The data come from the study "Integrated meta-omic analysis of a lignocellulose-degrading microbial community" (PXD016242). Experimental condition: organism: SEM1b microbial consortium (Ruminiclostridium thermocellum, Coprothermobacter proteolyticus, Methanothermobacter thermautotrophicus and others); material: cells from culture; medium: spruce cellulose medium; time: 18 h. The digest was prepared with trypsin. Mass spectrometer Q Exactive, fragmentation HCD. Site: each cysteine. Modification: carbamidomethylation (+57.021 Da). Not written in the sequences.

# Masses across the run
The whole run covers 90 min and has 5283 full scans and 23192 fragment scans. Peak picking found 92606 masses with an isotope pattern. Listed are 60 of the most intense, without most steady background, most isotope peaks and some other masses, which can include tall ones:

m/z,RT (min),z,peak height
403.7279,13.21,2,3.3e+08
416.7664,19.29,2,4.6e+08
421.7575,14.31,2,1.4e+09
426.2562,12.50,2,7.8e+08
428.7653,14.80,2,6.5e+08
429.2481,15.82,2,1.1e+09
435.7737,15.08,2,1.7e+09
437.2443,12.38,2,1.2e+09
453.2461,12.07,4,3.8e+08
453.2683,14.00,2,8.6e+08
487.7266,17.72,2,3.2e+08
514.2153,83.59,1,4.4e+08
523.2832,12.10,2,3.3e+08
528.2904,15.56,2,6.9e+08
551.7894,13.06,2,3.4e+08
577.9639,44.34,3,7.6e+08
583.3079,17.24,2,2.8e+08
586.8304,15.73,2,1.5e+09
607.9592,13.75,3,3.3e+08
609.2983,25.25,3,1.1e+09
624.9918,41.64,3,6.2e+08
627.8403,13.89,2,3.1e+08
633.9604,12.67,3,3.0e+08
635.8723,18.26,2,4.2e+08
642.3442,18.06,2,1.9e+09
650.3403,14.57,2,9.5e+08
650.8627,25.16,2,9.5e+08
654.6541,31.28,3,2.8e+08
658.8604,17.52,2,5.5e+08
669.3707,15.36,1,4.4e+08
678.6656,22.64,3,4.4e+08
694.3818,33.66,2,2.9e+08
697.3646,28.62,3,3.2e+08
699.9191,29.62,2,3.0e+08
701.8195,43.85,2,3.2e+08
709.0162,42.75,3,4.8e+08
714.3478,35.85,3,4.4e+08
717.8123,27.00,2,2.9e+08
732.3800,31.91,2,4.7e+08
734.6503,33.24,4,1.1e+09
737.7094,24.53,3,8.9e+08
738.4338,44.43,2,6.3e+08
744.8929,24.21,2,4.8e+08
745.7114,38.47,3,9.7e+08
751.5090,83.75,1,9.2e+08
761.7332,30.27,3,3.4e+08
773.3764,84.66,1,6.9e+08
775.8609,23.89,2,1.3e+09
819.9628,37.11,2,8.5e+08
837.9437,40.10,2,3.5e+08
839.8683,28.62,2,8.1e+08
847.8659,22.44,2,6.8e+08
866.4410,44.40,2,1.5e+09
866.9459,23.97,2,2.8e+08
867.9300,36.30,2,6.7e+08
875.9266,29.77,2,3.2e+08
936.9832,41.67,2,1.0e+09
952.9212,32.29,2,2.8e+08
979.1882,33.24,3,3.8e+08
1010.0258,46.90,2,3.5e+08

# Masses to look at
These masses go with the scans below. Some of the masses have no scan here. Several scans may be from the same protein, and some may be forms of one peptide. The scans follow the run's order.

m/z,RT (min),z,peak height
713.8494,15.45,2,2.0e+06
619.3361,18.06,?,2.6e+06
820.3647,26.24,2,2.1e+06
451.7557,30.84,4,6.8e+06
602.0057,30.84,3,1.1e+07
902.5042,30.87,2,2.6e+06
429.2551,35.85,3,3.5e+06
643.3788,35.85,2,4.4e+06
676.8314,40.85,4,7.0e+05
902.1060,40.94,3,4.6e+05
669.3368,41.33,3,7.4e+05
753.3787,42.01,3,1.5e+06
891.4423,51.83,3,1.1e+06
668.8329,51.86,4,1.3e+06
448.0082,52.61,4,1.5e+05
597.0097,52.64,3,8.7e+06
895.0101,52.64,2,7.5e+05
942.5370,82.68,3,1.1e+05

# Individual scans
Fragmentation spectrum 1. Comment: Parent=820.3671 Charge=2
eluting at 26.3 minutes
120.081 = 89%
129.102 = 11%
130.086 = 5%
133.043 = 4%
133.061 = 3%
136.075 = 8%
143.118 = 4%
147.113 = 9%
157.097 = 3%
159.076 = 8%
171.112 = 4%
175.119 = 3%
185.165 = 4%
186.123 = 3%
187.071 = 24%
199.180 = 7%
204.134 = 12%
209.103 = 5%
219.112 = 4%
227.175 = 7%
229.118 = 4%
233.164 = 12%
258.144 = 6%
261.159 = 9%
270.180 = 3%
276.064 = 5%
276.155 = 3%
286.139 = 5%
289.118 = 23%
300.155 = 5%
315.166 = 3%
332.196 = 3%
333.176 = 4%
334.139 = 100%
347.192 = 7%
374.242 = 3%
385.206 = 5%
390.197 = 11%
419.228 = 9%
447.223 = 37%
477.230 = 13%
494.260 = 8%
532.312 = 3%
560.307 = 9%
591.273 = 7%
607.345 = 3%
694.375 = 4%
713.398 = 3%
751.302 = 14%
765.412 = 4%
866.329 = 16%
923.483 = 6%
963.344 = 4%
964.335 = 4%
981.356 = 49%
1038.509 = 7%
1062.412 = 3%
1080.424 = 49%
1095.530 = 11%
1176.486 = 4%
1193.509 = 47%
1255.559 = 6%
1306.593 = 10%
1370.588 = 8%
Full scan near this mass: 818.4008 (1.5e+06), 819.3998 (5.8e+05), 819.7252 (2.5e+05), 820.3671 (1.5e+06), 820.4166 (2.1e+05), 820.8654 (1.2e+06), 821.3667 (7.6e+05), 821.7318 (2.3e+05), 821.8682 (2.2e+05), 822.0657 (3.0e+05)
Proposed peptides:
1. DAFILVDDCNSGEGK - almost certain, 99%
Identified fragments: y1 +K at 147.113 | y2 +G at 204.134 | y3 +E at 333.176 | y4 +G at 390.197 | y5 +S at 477.230 | y6 +N at 591.273 | y7 +C at 751.302 | y8 +D at 866.329 | y9 +D at 981.356 | y10 +V at 1080.424 | y11 +L at 1193.509 | y12 +I at 1306.593 | b2 +DA at 187.071 | b3 +F at 334.139 | b4 +I at 447.223 | b5 +L at 560.307 | y1-18 at 129.102 | y1-17 at 130.086 | y2-18 at 186.123 | y3-18 at 315.166 | y9-18 at 963.344 | y9-17 at 964.335 | y10-18 at 1062.412 | y11-17 at 1176.486 | a2 at 159.076 | a4 at 419.228 | a5 at 532.312 | internal-IL-28 at 199.180 | internal-AF at 219.112 | internal-IL at 227.175 | internal-FI-28 at 233.164 | internal-FI at 261.159 | internal-DC at 276.064 | internal-AFI at 332.196 | internal-FIL at 374.242 | immonium F at 120.081 | immonium C(cam) at 133.043

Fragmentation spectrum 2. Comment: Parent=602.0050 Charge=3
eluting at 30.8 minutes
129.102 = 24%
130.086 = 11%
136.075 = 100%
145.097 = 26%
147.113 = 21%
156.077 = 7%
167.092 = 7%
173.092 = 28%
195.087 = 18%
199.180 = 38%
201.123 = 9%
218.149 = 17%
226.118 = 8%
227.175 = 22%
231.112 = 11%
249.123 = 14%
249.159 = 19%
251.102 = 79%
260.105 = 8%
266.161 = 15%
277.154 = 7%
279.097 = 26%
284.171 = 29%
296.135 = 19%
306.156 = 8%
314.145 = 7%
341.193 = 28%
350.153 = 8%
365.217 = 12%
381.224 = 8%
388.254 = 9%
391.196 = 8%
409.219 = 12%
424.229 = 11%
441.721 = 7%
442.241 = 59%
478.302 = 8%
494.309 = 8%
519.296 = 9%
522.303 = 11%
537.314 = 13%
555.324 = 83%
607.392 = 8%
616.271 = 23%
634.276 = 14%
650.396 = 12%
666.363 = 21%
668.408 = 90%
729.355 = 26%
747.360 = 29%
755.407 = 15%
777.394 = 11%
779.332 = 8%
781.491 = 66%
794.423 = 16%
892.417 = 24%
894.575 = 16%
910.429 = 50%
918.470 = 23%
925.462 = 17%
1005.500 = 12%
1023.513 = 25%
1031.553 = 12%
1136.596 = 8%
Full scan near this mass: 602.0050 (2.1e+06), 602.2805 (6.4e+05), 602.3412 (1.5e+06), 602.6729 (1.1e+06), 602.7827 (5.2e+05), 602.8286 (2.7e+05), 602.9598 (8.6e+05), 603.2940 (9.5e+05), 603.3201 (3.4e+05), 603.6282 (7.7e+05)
Proposed peptides:
1. EFNKDIYILLLTGHK - almost certain, 99%
Identified fragments: y1 +K at 147.113 | y2 +H at 284.171 | y3 +G at 341.193 | y4 +T at 442.241 | y5 +L at 555.324 | y6 +L at 668.408 | y7 +L at 781.491 | y8 +I at 894.575 | b5 at 634.276 | b6 +I at 747.360 | b7 +Y at 910.429 | b8 +I at 1023.513 | b9 +L at 1136.596 | y1-18 at 129.102 | y1-17 at 130.086 | y2-18 at 266.161 | y4-18 at 424.229 | y5-18 at 537.314 | y6-18 at 650.396 | b5-18 at 616.271 | b6-18 at 729.355 | b7-18 at 892.417 | b8-18 at 1005.500 | a2 at 249.123 | internal-GH-28 at 167.092 | internal-GH at 195.087 | internal-IL-28 at 199.180 | internal-IL at 227.175 | internal-IY-28 at 249.159 | internal-IY at 277.154 | internal-TGH at 296.135 | internal-LTGH at 409.219 | immonium Y at 136.075

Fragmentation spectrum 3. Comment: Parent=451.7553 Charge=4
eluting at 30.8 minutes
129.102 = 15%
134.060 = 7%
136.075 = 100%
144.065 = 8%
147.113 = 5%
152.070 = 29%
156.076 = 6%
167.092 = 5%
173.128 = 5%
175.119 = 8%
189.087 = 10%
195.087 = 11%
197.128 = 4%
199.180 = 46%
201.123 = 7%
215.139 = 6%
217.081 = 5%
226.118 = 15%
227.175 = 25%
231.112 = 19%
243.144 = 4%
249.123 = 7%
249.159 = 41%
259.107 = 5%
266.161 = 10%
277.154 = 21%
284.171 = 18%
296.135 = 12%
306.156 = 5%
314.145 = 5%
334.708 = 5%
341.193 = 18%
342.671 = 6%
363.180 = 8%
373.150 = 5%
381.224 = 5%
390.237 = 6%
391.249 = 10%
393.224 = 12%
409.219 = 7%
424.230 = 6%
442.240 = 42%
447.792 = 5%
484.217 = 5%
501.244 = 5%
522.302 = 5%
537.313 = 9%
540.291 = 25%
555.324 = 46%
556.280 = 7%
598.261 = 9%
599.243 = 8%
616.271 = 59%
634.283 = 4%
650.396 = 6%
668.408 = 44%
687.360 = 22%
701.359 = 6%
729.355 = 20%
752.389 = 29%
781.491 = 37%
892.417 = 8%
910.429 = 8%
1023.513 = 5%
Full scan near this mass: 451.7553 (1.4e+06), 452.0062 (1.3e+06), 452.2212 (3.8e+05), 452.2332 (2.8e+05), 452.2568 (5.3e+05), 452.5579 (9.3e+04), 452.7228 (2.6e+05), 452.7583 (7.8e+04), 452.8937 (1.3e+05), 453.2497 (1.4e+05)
Same neutral mass as scan 2, in a different charge state and at about the same time. Recurring here: scan 2's b8, y1, y2, y3, y4, y5, y6 and y7.
Proposed peptides:
1. EFNKDIYILLLTGHK - almost certain, 99%
Identified fragments: y1 +K at 147.113 | y2 +H at 284.171 | y3 +G at 341.193 | y4 +T at 442.240 | y5 +L at 555.324 | y6 +L at 668.408 | y6^2+ at 334.708 | y7 +L at 781.491 | y7^2+ at 391.249 | y8^2+ +I at 447.792 | b5 at 634.283 | b7 +IY at 910.429 | b8 +I at 1023.513 | y1-18 at 129.102 | y2-18 at 266.161 | y4-18 at 424.230 | y5-18 at 537.313 | y6-18 at 650.396 | b2-18 at 259.107 | b3-18 at 373.150 | b4-18 at 501.244 | b5-18 at 616.271 | b6-18 at 729.355 | b7-18 at 892.417 | a2 at 249.123 | internal-GH-28 at 167.092 | internal-GH at 195.087 | internal-LT-18 at 197.128 | internal-IL-28 at 199.180 | internal-LT at 215.139 | internal-IL at 227.175 | internal-NK at 243.144 | internal-IY-28 at 249.159 | internal-IY at 277.154 | internal-TGH at 296.135 | internal-IYI at 390.237 | internal-LTGH at 409.219 | immonium Y at 136.075

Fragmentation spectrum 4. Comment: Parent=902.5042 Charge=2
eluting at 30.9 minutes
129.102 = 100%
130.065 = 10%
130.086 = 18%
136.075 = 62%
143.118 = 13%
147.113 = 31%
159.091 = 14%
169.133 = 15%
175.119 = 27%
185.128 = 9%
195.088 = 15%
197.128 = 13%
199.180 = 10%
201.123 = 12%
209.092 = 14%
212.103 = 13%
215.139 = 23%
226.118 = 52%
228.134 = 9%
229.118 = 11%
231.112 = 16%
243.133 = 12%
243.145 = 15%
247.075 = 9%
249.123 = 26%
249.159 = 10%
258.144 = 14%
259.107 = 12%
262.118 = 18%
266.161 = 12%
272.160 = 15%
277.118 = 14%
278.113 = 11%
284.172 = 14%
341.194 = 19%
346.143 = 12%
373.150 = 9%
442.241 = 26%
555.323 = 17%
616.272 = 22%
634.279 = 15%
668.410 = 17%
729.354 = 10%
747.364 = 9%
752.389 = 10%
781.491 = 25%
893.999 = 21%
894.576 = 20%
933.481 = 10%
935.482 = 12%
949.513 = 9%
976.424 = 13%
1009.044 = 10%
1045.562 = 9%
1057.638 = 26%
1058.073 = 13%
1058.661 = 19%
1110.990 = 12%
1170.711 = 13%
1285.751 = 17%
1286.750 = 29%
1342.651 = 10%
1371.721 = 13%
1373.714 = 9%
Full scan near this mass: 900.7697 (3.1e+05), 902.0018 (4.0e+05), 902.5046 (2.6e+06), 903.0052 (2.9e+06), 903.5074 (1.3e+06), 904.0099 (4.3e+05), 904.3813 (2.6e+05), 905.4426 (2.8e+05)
Same neutral mass as scan 2, at another charge and at about the same time. Recurring here: that scan's y1, y2, y3, y4, y5, y6, y7 and y8.
Proposed peptides:
1. EFNKDIYILLLTGHK - almost certain, 99%
Identified fragments: y1 +K at 147.113 | y2 +H at 284.172 | y3 +G at 341.194 | y4 +T at 442.241 | y5 +L at 555.323 | y6 +L at 668.410 | y7 +L at 781.491 | y8 +I at 894.576 | y9 +Y at 1057.638 | y10 +I at 1170.711 | y11 +D at 1285.751 | b2 +EF at 277.118 | b5 +NKD at 634.279 | b6 +I at 747.364 | y1-18 at 129.102 | y1-17 at 130.086 | y2-18 at 266.161 | b2-18 at 259.107 | b3-18 at 373.150 | b5-18 at 616.272 | b6-18 at 729.354 | a2 at 249.123 | p-17^2+ at 893.999 | internal-LTG at 272.160 | immonium Y at 136.075

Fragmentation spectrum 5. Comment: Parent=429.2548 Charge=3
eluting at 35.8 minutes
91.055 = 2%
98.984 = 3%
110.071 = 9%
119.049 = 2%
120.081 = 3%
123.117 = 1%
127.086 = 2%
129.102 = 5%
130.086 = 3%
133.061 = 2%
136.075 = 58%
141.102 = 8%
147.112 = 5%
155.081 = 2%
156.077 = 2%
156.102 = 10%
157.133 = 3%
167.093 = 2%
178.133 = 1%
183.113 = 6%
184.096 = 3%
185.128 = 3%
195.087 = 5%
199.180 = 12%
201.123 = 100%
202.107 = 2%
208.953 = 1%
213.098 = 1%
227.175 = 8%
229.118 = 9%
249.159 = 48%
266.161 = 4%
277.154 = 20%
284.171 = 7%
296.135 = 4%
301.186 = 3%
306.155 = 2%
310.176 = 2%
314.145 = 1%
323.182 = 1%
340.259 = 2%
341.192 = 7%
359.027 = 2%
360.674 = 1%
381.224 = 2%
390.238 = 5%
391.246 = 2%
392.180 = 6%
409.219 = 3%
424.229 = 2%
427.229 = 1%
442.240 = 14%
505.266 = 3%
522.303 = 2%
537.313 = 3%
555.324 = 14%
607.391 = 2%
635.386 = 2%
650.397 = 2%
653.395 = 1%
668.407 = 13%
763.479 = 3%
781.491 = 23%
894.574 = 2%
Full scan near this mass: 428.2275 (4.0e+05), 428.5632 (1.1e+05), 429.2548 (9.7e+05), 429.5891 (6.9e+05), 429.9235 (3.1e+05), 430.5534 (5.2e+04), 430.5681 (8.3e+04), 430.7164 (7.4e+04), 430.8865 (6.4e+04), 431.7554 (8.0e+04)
Against scan 3, the neutral mass is about 518.25 Da lighter. The peaks in common include that scan's y1, y2, y3, y4, y5, y6, y7 and y7^2+. Moved by the same mass: scan 3's b7 to 392.180 (b3 here), b8 to 505.266 (b4 here).
Proposed peptides:
1. DIYILLLTGHK - almost certain, 99%
Identified fragments: y1 +K at 147.112 | y2 +H at 284.171 | y3 +G at 341.192 | y4 +T at 442.240 | y5 +L at 555.324 | y6 +L at 668.407 | y7 +L at 781.491 | y7^2+ at 391.246 | y8 +I at 894.574 | b2 +DI at 229.118 | b3 +Y at 392.180 | b4 +I at 505.266 | y1-18 at 129.102 | y1-17 at 130.086 | y2-18 at 266.161 | y3-18 at 323.182 | y4-18 at 424.229 | y5-18 at 537.313 | y6-18 at 650.397 | y7-18 at 763.479 | a2 at 201.123 | internal-GH-28 at 167.093 | internal-GH at 195.087 | internal-IL-28 at 199.180 | internal-IL at 227.175 | internal-IY-28 at 249.159 | internal-IY at 277.154 | internal-TGH at 296.135 | internal-ILL at 340.259 | internal-IYI at 390.238 | internal-LTGH at 409.219 | immonium H at 110.071 | immonium Y at 136.075

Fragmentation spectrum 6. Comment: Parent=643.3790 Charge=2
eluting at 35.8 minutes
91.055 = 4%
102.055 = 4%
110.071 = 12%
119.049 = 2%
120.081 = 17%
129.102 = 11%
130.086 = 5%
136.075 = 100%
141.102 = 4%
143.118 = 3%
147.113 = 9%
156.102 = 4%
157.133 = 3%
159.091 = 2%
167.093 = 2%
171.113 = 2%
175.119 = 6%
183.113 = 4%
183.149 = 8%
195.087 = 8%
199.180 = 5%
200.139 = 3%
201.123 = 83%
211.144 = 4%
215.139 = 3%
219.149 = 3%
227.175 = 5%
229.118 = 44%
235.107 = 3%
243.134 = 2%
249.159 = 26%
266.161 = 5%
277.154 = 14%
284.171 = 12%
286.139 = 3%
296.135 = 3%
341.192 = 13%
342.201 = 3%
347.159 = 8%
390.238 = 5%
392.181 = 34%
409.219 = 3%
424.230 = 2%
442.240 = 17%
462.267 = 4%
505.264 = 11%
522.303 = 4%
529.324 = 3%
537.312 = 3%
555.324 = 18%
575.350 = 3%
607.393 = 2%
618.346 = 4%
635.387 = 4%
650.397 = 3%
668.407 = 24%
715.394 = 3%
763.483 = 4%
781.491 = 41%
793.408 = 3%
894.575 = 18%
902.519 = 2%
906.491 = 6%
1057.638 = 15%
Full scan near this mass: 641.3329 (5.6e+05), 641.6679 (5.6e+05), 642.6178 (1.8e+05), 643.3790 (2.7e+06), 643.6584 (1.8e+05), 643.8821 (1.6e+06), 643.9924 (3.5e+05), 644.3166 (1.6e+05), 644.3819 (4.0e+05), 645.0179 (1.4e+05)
The same neutral mass as scan 5, in a different charge state and at about the same time. Shared peaks include that scan's y1, y2, y3, y4, y5, y6, y7 and y8.
Proposed peptides:
1. DIYILLLTGHK - almost certain, 99%
Identified fragments: y1 +K at 147.113 | y2 +H at 284.171 | y3 +G at 341.192 | y4 +T at 442.240 | y5 +L at 555.324 | y6 +L at 668.407 | y7 +L at 781.491 | y8 +I at 894.575 | y9 +Y at 1057.638 | y9^2+ at 529.324 | b2 +DI at 229.118 | b3 +Y at 392.181 | b4 +I at 505.264 | b5 +L at 618.346 | y1-18 at 129.102 | y1-17 at 130.086 | y2-18 at 266.161 | y4-18 at 424.230 | y5-18 at 537.312 | y6-18 at 650.397 | y7-18 at 763.483 | a2 at 201.123 | internal-GH-28 at 167.093 | internal-GH at 195.087 | internal-IL-28 at 199.180 | internal-LT at 215.139 | internal-IL at 227.175 | internal-IY-28 at 249.159 | internal-IY at 277.154 | internal-TGH at 296.135 | internal-IYI at 390.238 | internal-LTGH at 409.219 | immonium H at 110.071 | immonium Y at 136.075

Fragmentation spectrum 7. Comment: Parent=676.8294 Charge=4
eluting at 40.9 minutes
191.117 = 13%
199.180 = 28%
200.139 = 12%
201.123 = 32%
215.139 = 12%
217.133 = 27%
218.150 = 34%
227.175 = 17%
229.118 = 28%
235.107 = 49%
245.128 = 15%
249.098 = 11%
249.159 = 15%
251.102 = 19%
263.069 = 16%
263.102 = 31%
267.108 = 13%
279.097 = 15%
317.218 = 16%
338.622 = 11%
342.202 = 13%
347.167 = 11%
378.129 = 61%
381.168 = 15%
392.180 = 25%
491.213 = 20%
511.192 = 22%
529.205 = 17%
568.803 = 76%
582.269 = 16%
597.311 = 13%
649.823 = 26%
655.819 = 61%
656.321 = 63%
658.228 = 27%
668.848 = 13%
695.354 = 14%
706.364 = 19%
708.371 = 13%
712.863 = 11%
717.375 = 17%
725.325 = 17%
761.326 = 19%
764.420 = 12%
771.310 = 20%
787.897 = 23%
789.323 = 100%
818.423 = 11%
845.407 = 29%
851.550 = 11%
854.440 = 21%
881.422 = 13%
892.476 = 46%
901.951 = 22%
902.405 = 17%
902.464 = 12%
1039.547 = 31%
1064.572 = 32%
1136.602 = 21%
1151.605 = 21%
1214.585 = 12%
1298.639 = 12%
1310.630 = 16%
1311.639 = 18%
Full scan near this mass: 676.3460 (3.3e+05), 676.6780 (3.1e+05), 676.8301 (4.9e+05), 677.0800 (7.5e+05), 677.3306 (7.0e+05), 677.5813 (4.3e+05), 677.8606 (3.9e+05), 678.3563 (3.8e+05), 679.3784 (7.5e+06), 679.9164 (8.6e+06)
Proposed peptides:
1. EHFDM(ox)LILDYIM(ox)SPIHGDEVVAK - almost certain, 99%
Identified fragments: y2 +AK at 218.150 | y3 +V at 317.218 | y7 at 717.375 | y8 +H at 854.440 | y10 +PI at 1064.572 | y11 +S at 1151.605 | y12 +M(ox) at 1298.639 | y12^2+ at 649.823 | y13^2+ +I at 706.364 | y14^2+ +Y at 787.897 | y15^2+ +D at 845.407 | y16^2+ +L at 901.951 | b2 +EH at 267.108 | b4 +FD at 529.205 | b5^2+ +M(ox) at 338.622 | b6 +L at 789.323 | b7 +I at 902.405 | y2-18 at 200.139 | y2-17 at 201.123 | b2-18 at 249.098 | b4-18 at 511.192 | b5-18 at 658.228 | b6-64 at 725.325 | b6-18 at 771.310 | a6 at 761.326 | internal-ILD at 342.202 | internal-LDY at 392.180
Another precursor seems to contribute: DFDIIIPSGETEIHIGDR, 3+, precursor 676.34. Ions: b2 at 263.102 | y3 at 347.167 | b3 at 378.129 | b4 at 491.213 | y5 at 597.311 | y12 at 1310.630

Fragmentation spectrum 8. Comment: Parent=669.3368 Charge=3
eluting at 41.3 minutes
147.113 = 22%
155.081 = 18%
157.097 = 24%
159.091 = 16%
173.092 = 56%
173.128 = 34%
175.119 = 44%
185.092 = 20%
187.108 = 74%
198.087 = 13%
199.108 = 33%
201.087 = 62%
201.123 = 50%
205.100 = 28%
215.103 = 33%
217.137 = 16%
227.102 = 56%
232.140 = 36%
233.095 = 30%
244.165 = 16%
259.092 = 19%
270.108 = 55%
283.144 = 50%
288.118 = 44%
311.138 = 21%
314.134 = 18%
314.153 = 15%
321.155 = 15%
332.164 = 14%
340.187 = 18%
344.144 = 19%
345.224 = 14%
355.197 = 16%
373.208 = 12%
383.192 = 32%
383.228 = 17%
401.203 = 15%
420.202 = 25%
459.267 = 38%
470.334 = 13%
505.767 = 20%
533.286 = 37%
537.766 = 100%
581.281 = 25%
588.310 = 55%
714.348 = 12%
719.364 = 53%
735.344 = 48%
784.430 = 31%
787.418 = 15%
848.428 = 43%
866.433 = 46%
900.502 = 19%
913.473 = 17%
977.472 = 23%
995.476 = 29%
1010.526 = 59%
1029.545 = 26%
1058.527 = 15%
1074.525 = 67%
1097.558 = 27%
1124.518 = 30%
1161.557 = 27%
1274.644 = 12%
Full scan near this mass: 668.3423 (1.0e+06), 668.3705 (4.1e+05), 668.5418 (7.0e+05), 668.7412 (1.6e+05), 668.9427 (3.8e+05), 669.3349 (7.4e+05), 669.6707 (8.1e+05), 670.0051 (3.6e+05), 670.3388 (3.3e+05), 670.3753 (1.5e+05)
Proposed peptides:
1. AESLVTMLSPELM(ox)ENIGR - almost certain, 99%
Identified fragments: y1 +R at 175.119 | y2 +G at 232.140 | y3 +I at 345.224 | y4 +N at 459.267 | y5 +E at 588.310 | y6 +M(ox) at 735.344 | y7 +L at 848.428 | y8 +E at 977.472 | y9 +P at 1074.525 | y9^2+ at 537.766 | y10 +S at 1161.557 | y10^2+ at 581.281 | y11 +L at 1274.644 | b2 +AE at 201.087 | b3 +S at 288.118 | b4 +L at 401.203 | y7-64 at 784.430 | y8-64 at 913.473 | y9-64 at 1010.526 | y9-64^2+ at 505.767 | y10-64 at 1097.558 | b3-18 at 270.108 | b4-18 at 383.192 | b7-18 at 714.348 | a2 at 173.092 | a4 at 373.208 | internal-SP-28 at 157.097 | internal-SL-28 at 173.128 | internal-SP at 185.092 | internal-PE-28 at 199.108 | internal-SL at 201.123 | internal-TM-28 at 205.100 | internal-PE at 227.102 | internal-TM at 233.095 | internal-SPE at 314.134 | internal-VTM-18 at 314.153 | internal-VTM at 332.164 | internal-PEL at 340.187

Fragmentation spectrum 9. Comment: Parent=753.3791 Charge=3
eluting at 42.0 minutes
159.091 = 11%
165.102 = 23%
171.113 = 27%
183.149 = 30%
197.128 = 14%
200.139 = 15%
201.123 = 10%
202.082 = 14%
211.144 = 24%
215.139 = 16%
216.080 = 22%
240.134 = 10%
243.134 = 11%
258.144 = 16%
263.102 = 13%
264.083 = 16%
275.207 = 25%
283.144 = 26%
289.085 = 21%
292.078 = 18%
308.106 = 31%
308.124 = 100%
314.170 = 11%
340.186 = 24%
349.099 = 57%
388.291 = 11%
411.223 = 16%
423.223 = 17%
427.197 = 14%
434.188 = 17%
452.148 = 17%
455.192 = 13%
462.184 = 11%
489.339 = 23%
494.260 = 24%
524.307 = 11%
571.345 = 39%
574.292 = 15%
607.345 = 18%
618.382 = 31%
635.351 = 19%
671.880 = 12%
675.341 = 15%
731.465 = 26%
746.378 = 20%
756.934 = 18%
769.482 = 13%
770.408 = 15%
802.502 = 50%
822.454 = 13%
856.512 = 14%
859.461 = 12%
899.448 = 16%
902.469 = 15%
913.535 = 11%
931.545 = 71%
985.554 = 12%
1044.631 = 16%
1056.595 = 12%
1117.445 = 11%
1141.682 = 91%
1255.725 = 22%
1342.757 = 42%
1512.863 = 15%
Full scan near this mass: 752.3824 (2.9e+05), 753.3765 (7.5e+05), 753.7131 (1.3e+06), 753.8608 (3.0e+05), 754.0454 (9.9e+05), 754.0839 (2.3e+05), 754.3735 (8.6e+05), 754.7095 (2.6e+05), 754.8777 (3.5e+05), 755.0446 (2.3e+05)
Proposed peptides:
1. SGYFCMGISNPLEAIETLKK - almost certain, 99%
Identified fragments: y2 +KK at 275.207 | y3 +L at 388.291 | y4 +T at 489.339 | y5 +E at 618.382 | y6 +I at 731.465 | y7 +A at 802.502 | y8 +E at 931.545 | y9 +L at 1044.631 | y10 +P at 1141.682 | y10^2+ at 571.345 | y11 +N at 1255.725 | y12 +S at 1342.757 | y12^2+ at 671.880 | y14 +GI at 1512.863 | y14^2+ at 756.934 | y15^2+ +M at 822.454 | y16^2+ +C at 902.469 | b3 +SGY at 308.124 | b4 +F at 455.192 | b10 at 1117.445 | y8-18 at 913.535 | a4 at 427.197 | internal-GI at 171.113 | internal-PL-28 at 183.149 | internal-TL-18 at 197.128 | internal-IS at 201.123 | internal-SN at 202.082 | internal-PL at 211.144 | internal-TL at 215.139 | internal-GIS-18 at 240.134 | internal-LE at 243.134 | internal-GIS at 258.144 | internal-CM-28 at 264.083 | internal-CM at 292.078 | internal-FC at 308.106 | internal-LEA at 314.170 | internal-PLE at 340.186 | internal-CMG at 349.099 | internal-PLEA at 411.223 | internal-CMGI at 462.184 | internal-PLEAI at 524.307

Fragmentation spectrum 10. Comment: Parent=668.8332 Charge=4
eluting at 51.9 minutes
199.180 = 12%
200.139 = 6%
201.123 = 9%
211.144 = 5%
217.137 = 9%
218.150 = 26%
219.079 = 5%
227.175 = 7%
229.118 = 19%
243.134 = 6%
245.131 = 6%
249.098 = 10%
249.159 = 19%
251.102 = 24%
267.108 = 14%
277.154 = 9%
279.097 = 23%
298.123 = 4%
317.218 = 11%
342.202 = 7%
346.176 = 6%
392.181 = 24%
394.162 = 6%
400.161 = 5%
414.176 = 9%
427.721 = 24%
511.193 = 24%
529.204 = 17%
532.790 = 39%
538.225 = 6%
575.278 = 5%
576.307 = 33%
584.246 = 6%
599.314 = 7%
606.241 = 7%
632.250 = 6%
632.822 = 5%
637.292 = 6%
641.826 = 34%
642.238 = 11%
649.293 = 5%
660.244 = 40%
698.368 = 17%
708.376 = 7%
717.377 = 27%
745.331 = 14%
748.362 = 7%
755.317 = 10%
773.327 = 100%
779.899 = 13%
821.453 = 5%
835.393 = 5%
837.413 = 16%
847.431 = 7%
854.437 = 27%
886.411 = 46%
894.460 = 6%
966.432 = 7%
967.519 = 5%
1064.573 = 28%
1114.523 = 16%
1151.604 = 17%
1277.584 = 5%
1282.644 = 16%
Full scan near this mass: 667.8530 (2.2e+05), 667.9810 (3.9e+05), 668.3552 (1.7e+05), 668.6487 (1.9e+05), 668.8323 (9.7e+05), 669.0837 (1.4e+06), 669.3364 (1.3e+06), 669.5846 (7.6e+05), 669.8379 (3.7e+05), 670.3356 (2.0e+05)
Compared with scan 7, this peptide measures about 31.98 Da lighter. Shared peaks include scan 7's b2, b4, y2, y3, y7, y8, y10 and y11.
Proposed peptides:
1. EHFDMLILDYIMSPIHGDEVVAK - almost certain, 99%
Identified fragments: y2 +AK at 218.150 | y3 +V at 317.218 | y7 at 717.377 | y8 +H at 854.437 | y8^2+ at 427.721 | y9 +I at 967.519 | y10 +P at 1064.573 | y10^2+ at 532.790 | y11 +S at 1151.604 | y11^2+ at 576.307 | y12 +M at 1282.644 | y12^2+ at 641.826 | y13^2+ +I at 698.368 | y14^2+ +Y at 779.899 | y15^2+ +D at 837.413 | b2 +EH at 267.108 | b3 +F at 414.176 | b4 +D at 529.204 | b5 +M at 660.244 | b6 +L at 773.327 | b7 +I at 886.411 | b9 +LD at 1114.523 | b10 +Y at 1277.584 | y2-18 at 200.139 | y2-17 at 201.123 | y12-18^2+ at 632.822 | b2-18 at 249.098 | b4-18 at 511.193 | b5-18 at 642.238 | b6-18 at 755.317 | a5 at 632.250 | a6 at 745.331 | internal-LI-28 at 199.180 | internal-PI at 211.144 | internal-ML-28 at 217.137 | internal-MS at 219.079 | internal-LI at 227.175 | internal-LD at 229.118 | internal-ML at 245.131 | internal-YI-28 at 249.159 | internal-DY-28 at 251.102 | internal-YI at 277.154 | internal-DY at 279.097 | internal-ILD at 342.202 | internal-LDY at 392.181 | internal-HFD at 400.161 | internal-PIHGDE at 649.293

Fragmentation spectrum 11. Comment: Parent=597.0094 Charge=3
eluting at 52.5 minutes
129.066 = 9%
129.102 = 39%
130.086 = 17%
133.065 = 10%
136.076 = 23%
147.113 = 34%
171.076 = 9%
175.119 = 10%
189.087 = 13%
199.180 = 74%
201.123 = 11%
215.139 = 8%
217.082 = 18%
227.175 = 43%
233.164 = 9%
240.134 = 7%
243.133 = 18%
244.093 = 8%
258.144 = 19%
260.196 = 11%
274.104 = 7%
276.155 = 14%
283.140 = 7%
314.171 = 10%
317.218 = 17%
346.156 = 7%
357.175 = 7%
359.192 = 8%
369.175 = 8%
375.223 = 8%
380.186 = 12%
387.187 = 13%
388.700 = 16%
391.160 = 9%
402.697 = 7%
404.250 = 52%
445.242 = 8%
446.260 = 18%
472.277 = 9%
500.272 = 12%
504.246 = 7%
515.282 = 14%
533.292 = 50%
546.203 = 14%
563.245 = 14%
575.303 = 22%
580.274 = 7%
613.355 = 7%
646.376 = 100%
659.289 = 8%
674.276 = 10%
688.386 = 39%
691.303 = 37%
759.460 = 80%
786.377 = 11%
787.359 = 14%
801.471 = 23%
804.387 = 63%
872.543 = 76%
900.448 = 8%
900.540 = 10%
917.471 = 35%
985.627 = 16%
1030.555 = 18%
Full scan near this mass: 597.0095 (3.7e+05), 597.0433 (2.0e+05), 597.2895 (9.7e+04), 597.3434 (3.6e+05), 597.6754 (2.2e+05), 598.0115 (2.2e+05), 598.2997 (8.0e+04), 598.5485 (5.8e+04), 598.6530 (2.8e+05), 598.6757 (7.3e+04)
Proposed peptides:
1. GDKFDQLLLLIESGIK - almost certain, 99%
Identified fragments: y1 +K at 147.113 | y2 +I at 260.196 | y3 +G at 317.218 | y4 +S at 404.250 | y5 +E at 533.292 | y6 +I at 646.376 | y7 +L at 759.460 | y8 +L at 872.543 | y9 +L at 985.627 | b5 at 563.245 | b6 +Q at 691.303 | b6^2+ at 346.156 | b7 +L at 804.387 | b7^2+ at 402.697 | b8 +L at 917.471 | b9 +L at 1030.555 | y1-18 at 129.102 | y1-17 at 130.086 | y5-18 at 515.282 | y5-18^2+ at 258.144 | b3-18 at 283.140 | b6-17 at 674.276 | b7-18 at 786.377 | b7-17 at 787.359 | b8-17 at 900.448 | internal-ES-28 at 189.087 | internal-LL-28 at 199.180 | internal-IE-28 at 215.139 | internal-ES at 217.082 | internal-LL at 227.175 | internal-IE at 243.133 | internal-DQ at 244.093 | internal-ESG at 274.104 | internal-DQL at 357.175 | internal-IESG at 387.187 | internal-FDQ at 391.160 | internal-FDQL at 504.246

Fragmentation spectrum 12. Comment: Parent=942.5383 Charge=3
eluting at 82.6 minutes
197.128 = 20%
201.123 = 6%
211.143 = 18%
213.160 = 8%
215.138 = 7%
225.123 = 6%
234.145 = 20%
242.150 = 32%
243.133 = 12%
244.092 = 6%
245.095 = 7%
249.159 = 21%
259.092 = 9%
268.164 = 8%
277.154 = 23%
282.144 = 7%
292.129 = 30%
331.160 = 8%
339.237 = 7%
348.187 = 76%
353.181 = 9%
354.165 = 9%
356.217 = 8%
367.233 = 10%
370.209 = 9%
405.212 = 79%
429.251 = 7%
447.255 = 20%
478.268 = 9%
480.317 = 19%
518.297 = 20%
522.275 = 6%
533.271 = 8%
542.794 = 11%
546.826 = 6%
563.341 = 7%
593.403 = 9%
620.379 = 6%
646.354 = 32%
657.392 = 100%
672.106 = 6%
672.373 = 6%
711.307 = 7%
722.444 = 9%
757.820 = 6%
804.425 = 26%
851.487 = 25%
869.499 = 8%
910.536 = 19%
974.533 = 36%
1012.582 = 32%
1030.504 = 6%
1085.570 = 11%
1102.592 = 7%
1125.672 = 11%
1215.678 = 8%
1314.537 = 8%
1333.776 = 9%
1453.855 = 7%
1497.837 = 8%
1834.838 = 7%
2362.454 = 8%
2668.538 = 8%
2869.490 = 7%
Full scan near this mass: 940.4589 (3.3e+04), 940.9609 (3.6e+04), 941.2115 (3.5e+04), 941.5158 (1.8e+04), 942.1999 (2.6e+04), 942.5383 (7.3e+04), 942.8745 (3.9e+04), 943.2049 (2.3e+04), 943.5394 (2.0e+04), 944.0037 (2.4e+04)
Proposed peptides:
1. IYQLQPIGVILEEILQGLM(ox)PLVNSK via the M+1 peak - almost certain, 99%
Identified fragments: y2 +SK at 234.145 | y3 +N at 348.187 | y4 +V at 447.255 | y6 +PL at 657.392 | y7 +M(ox) at 804.425 | y9 +GL at 974.533 | y10 +Q at 1102.592 | y11 +L at 1215.678 | b2 +IY at 277.154 | b3 +Q at 405.212 | b4 +L at 518.297 | b5 +Q at 646.354 | b9 at 1012.582 | b10 +I at 1125.672 | y3-17 at 331.160 | y9-64 at 910.536 | y10-17 at 1085.570 | y10-18^2+ at 542.794 | a2 at 249.159 | internal-PI at 211.143 | internal-VI at 213.160 | internal-LE-28 at 215.138 | internal-LE-18 at 225.123 | internal-QL at 242.150 | internal-LE at 243.133 | internal-M(ox)P at 245.095 | internal-EE at 259.092 | internal-PIG at 268.164 | internal-YQ at 292.129 | internal-ILE at 356.217 | internal-PIGV at 367.233 | internal-QLQ at 370.209 | internal-PIGVI at 480.317 | internal-YQLQ at 533.271 | internal-PIGVIL at 593.403

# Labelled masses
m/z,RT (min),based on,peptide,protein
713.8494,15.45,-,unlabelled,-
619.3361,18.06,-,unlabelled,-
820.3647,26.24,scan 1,DAFILVDDCNSGEGK,Stage 0 sporulation protein A homolog (A3DDD1)
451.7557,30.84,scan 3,EFNKDIYILLLTGHK,Stage 0 sporulation protein A homolog (A3DDD1)
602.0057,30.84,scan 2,EFNKDIYILLLTGHK,Stage 0 sporulation protein A homolog (A3DDD1)
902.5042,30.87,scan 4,EFNKDIYILLLTGHK,Stage 0 sporulation protein A homolog (A3DDD1)
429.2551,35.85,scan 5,DIYILLLTGHK,Stage 0 sporulation protein A homolog (A3DDD1)
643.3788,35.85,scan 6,DIYILLLTGHK,Stage 0 sporulation protein A homolog (A3DDD1)
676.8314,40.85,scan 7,EHFDM(ox)LILDYIM(ox)SPIHGDEVVAK,Stage 0 sporulation protein A homolog (A3DDD1)
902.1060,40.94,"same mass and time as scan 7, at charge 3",EHFDM(ox)LILDYIM(ox)SPIHGDEVVAK,Stage 0 sporulation protein A homolog (A3DDD1)
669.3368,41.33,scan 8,AESLVTMLSPELM(ox)ENIGR,Stage 0 sporulation protein A homolog (A3DDD1)
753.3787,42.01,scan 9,SGYFCMGISNPLEAIETLKK,Stage 0 sporulation protein A homolog (A3DDD1)
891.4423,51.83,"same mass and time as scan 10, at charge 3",EHFDMLILDYIMSPIHGDEVVAK,Stage 0 sporulation protein A homolog (A3DDD1)
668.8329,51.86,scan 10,EHFDMLILDYIMSPIHGDEVVAK,Stage 0 sporulation protein A homolog (A3DDD1)
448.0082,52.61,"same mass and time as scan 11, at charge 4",GDKFDQLLLLIESGIK,Stage 0 sporulation protein A homolog (A3DDD1)
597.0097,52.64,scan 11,GDKFDQLLLLIESGIK,Stage 0 sporulation protein A homolog (A3DDD1)
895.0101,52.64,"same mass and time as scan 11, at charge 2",GDKFDQLLLLIESGIK,Stage 0 sporulation protein A homolog (A3DDD1)
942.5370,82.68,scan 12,IYQLQPIGVILEEILQGLM(ox)PLVNSK via the M+1 peak,Stage 0 sporulation protein A homolog (A3DDD1)

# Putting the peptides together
- Scans 1, 2, 3, 4, 5, 6, 7, 8, 9, 10, 11 and 12: 8 peptides of Stage 0 sporulation protein A homolog (Cthe_0725, A3DDD1, Acetivibrio thermocellus). These scans cover residues 34-76, 79-93, 114-129, 154-193 and 206-223 of its 498 residues.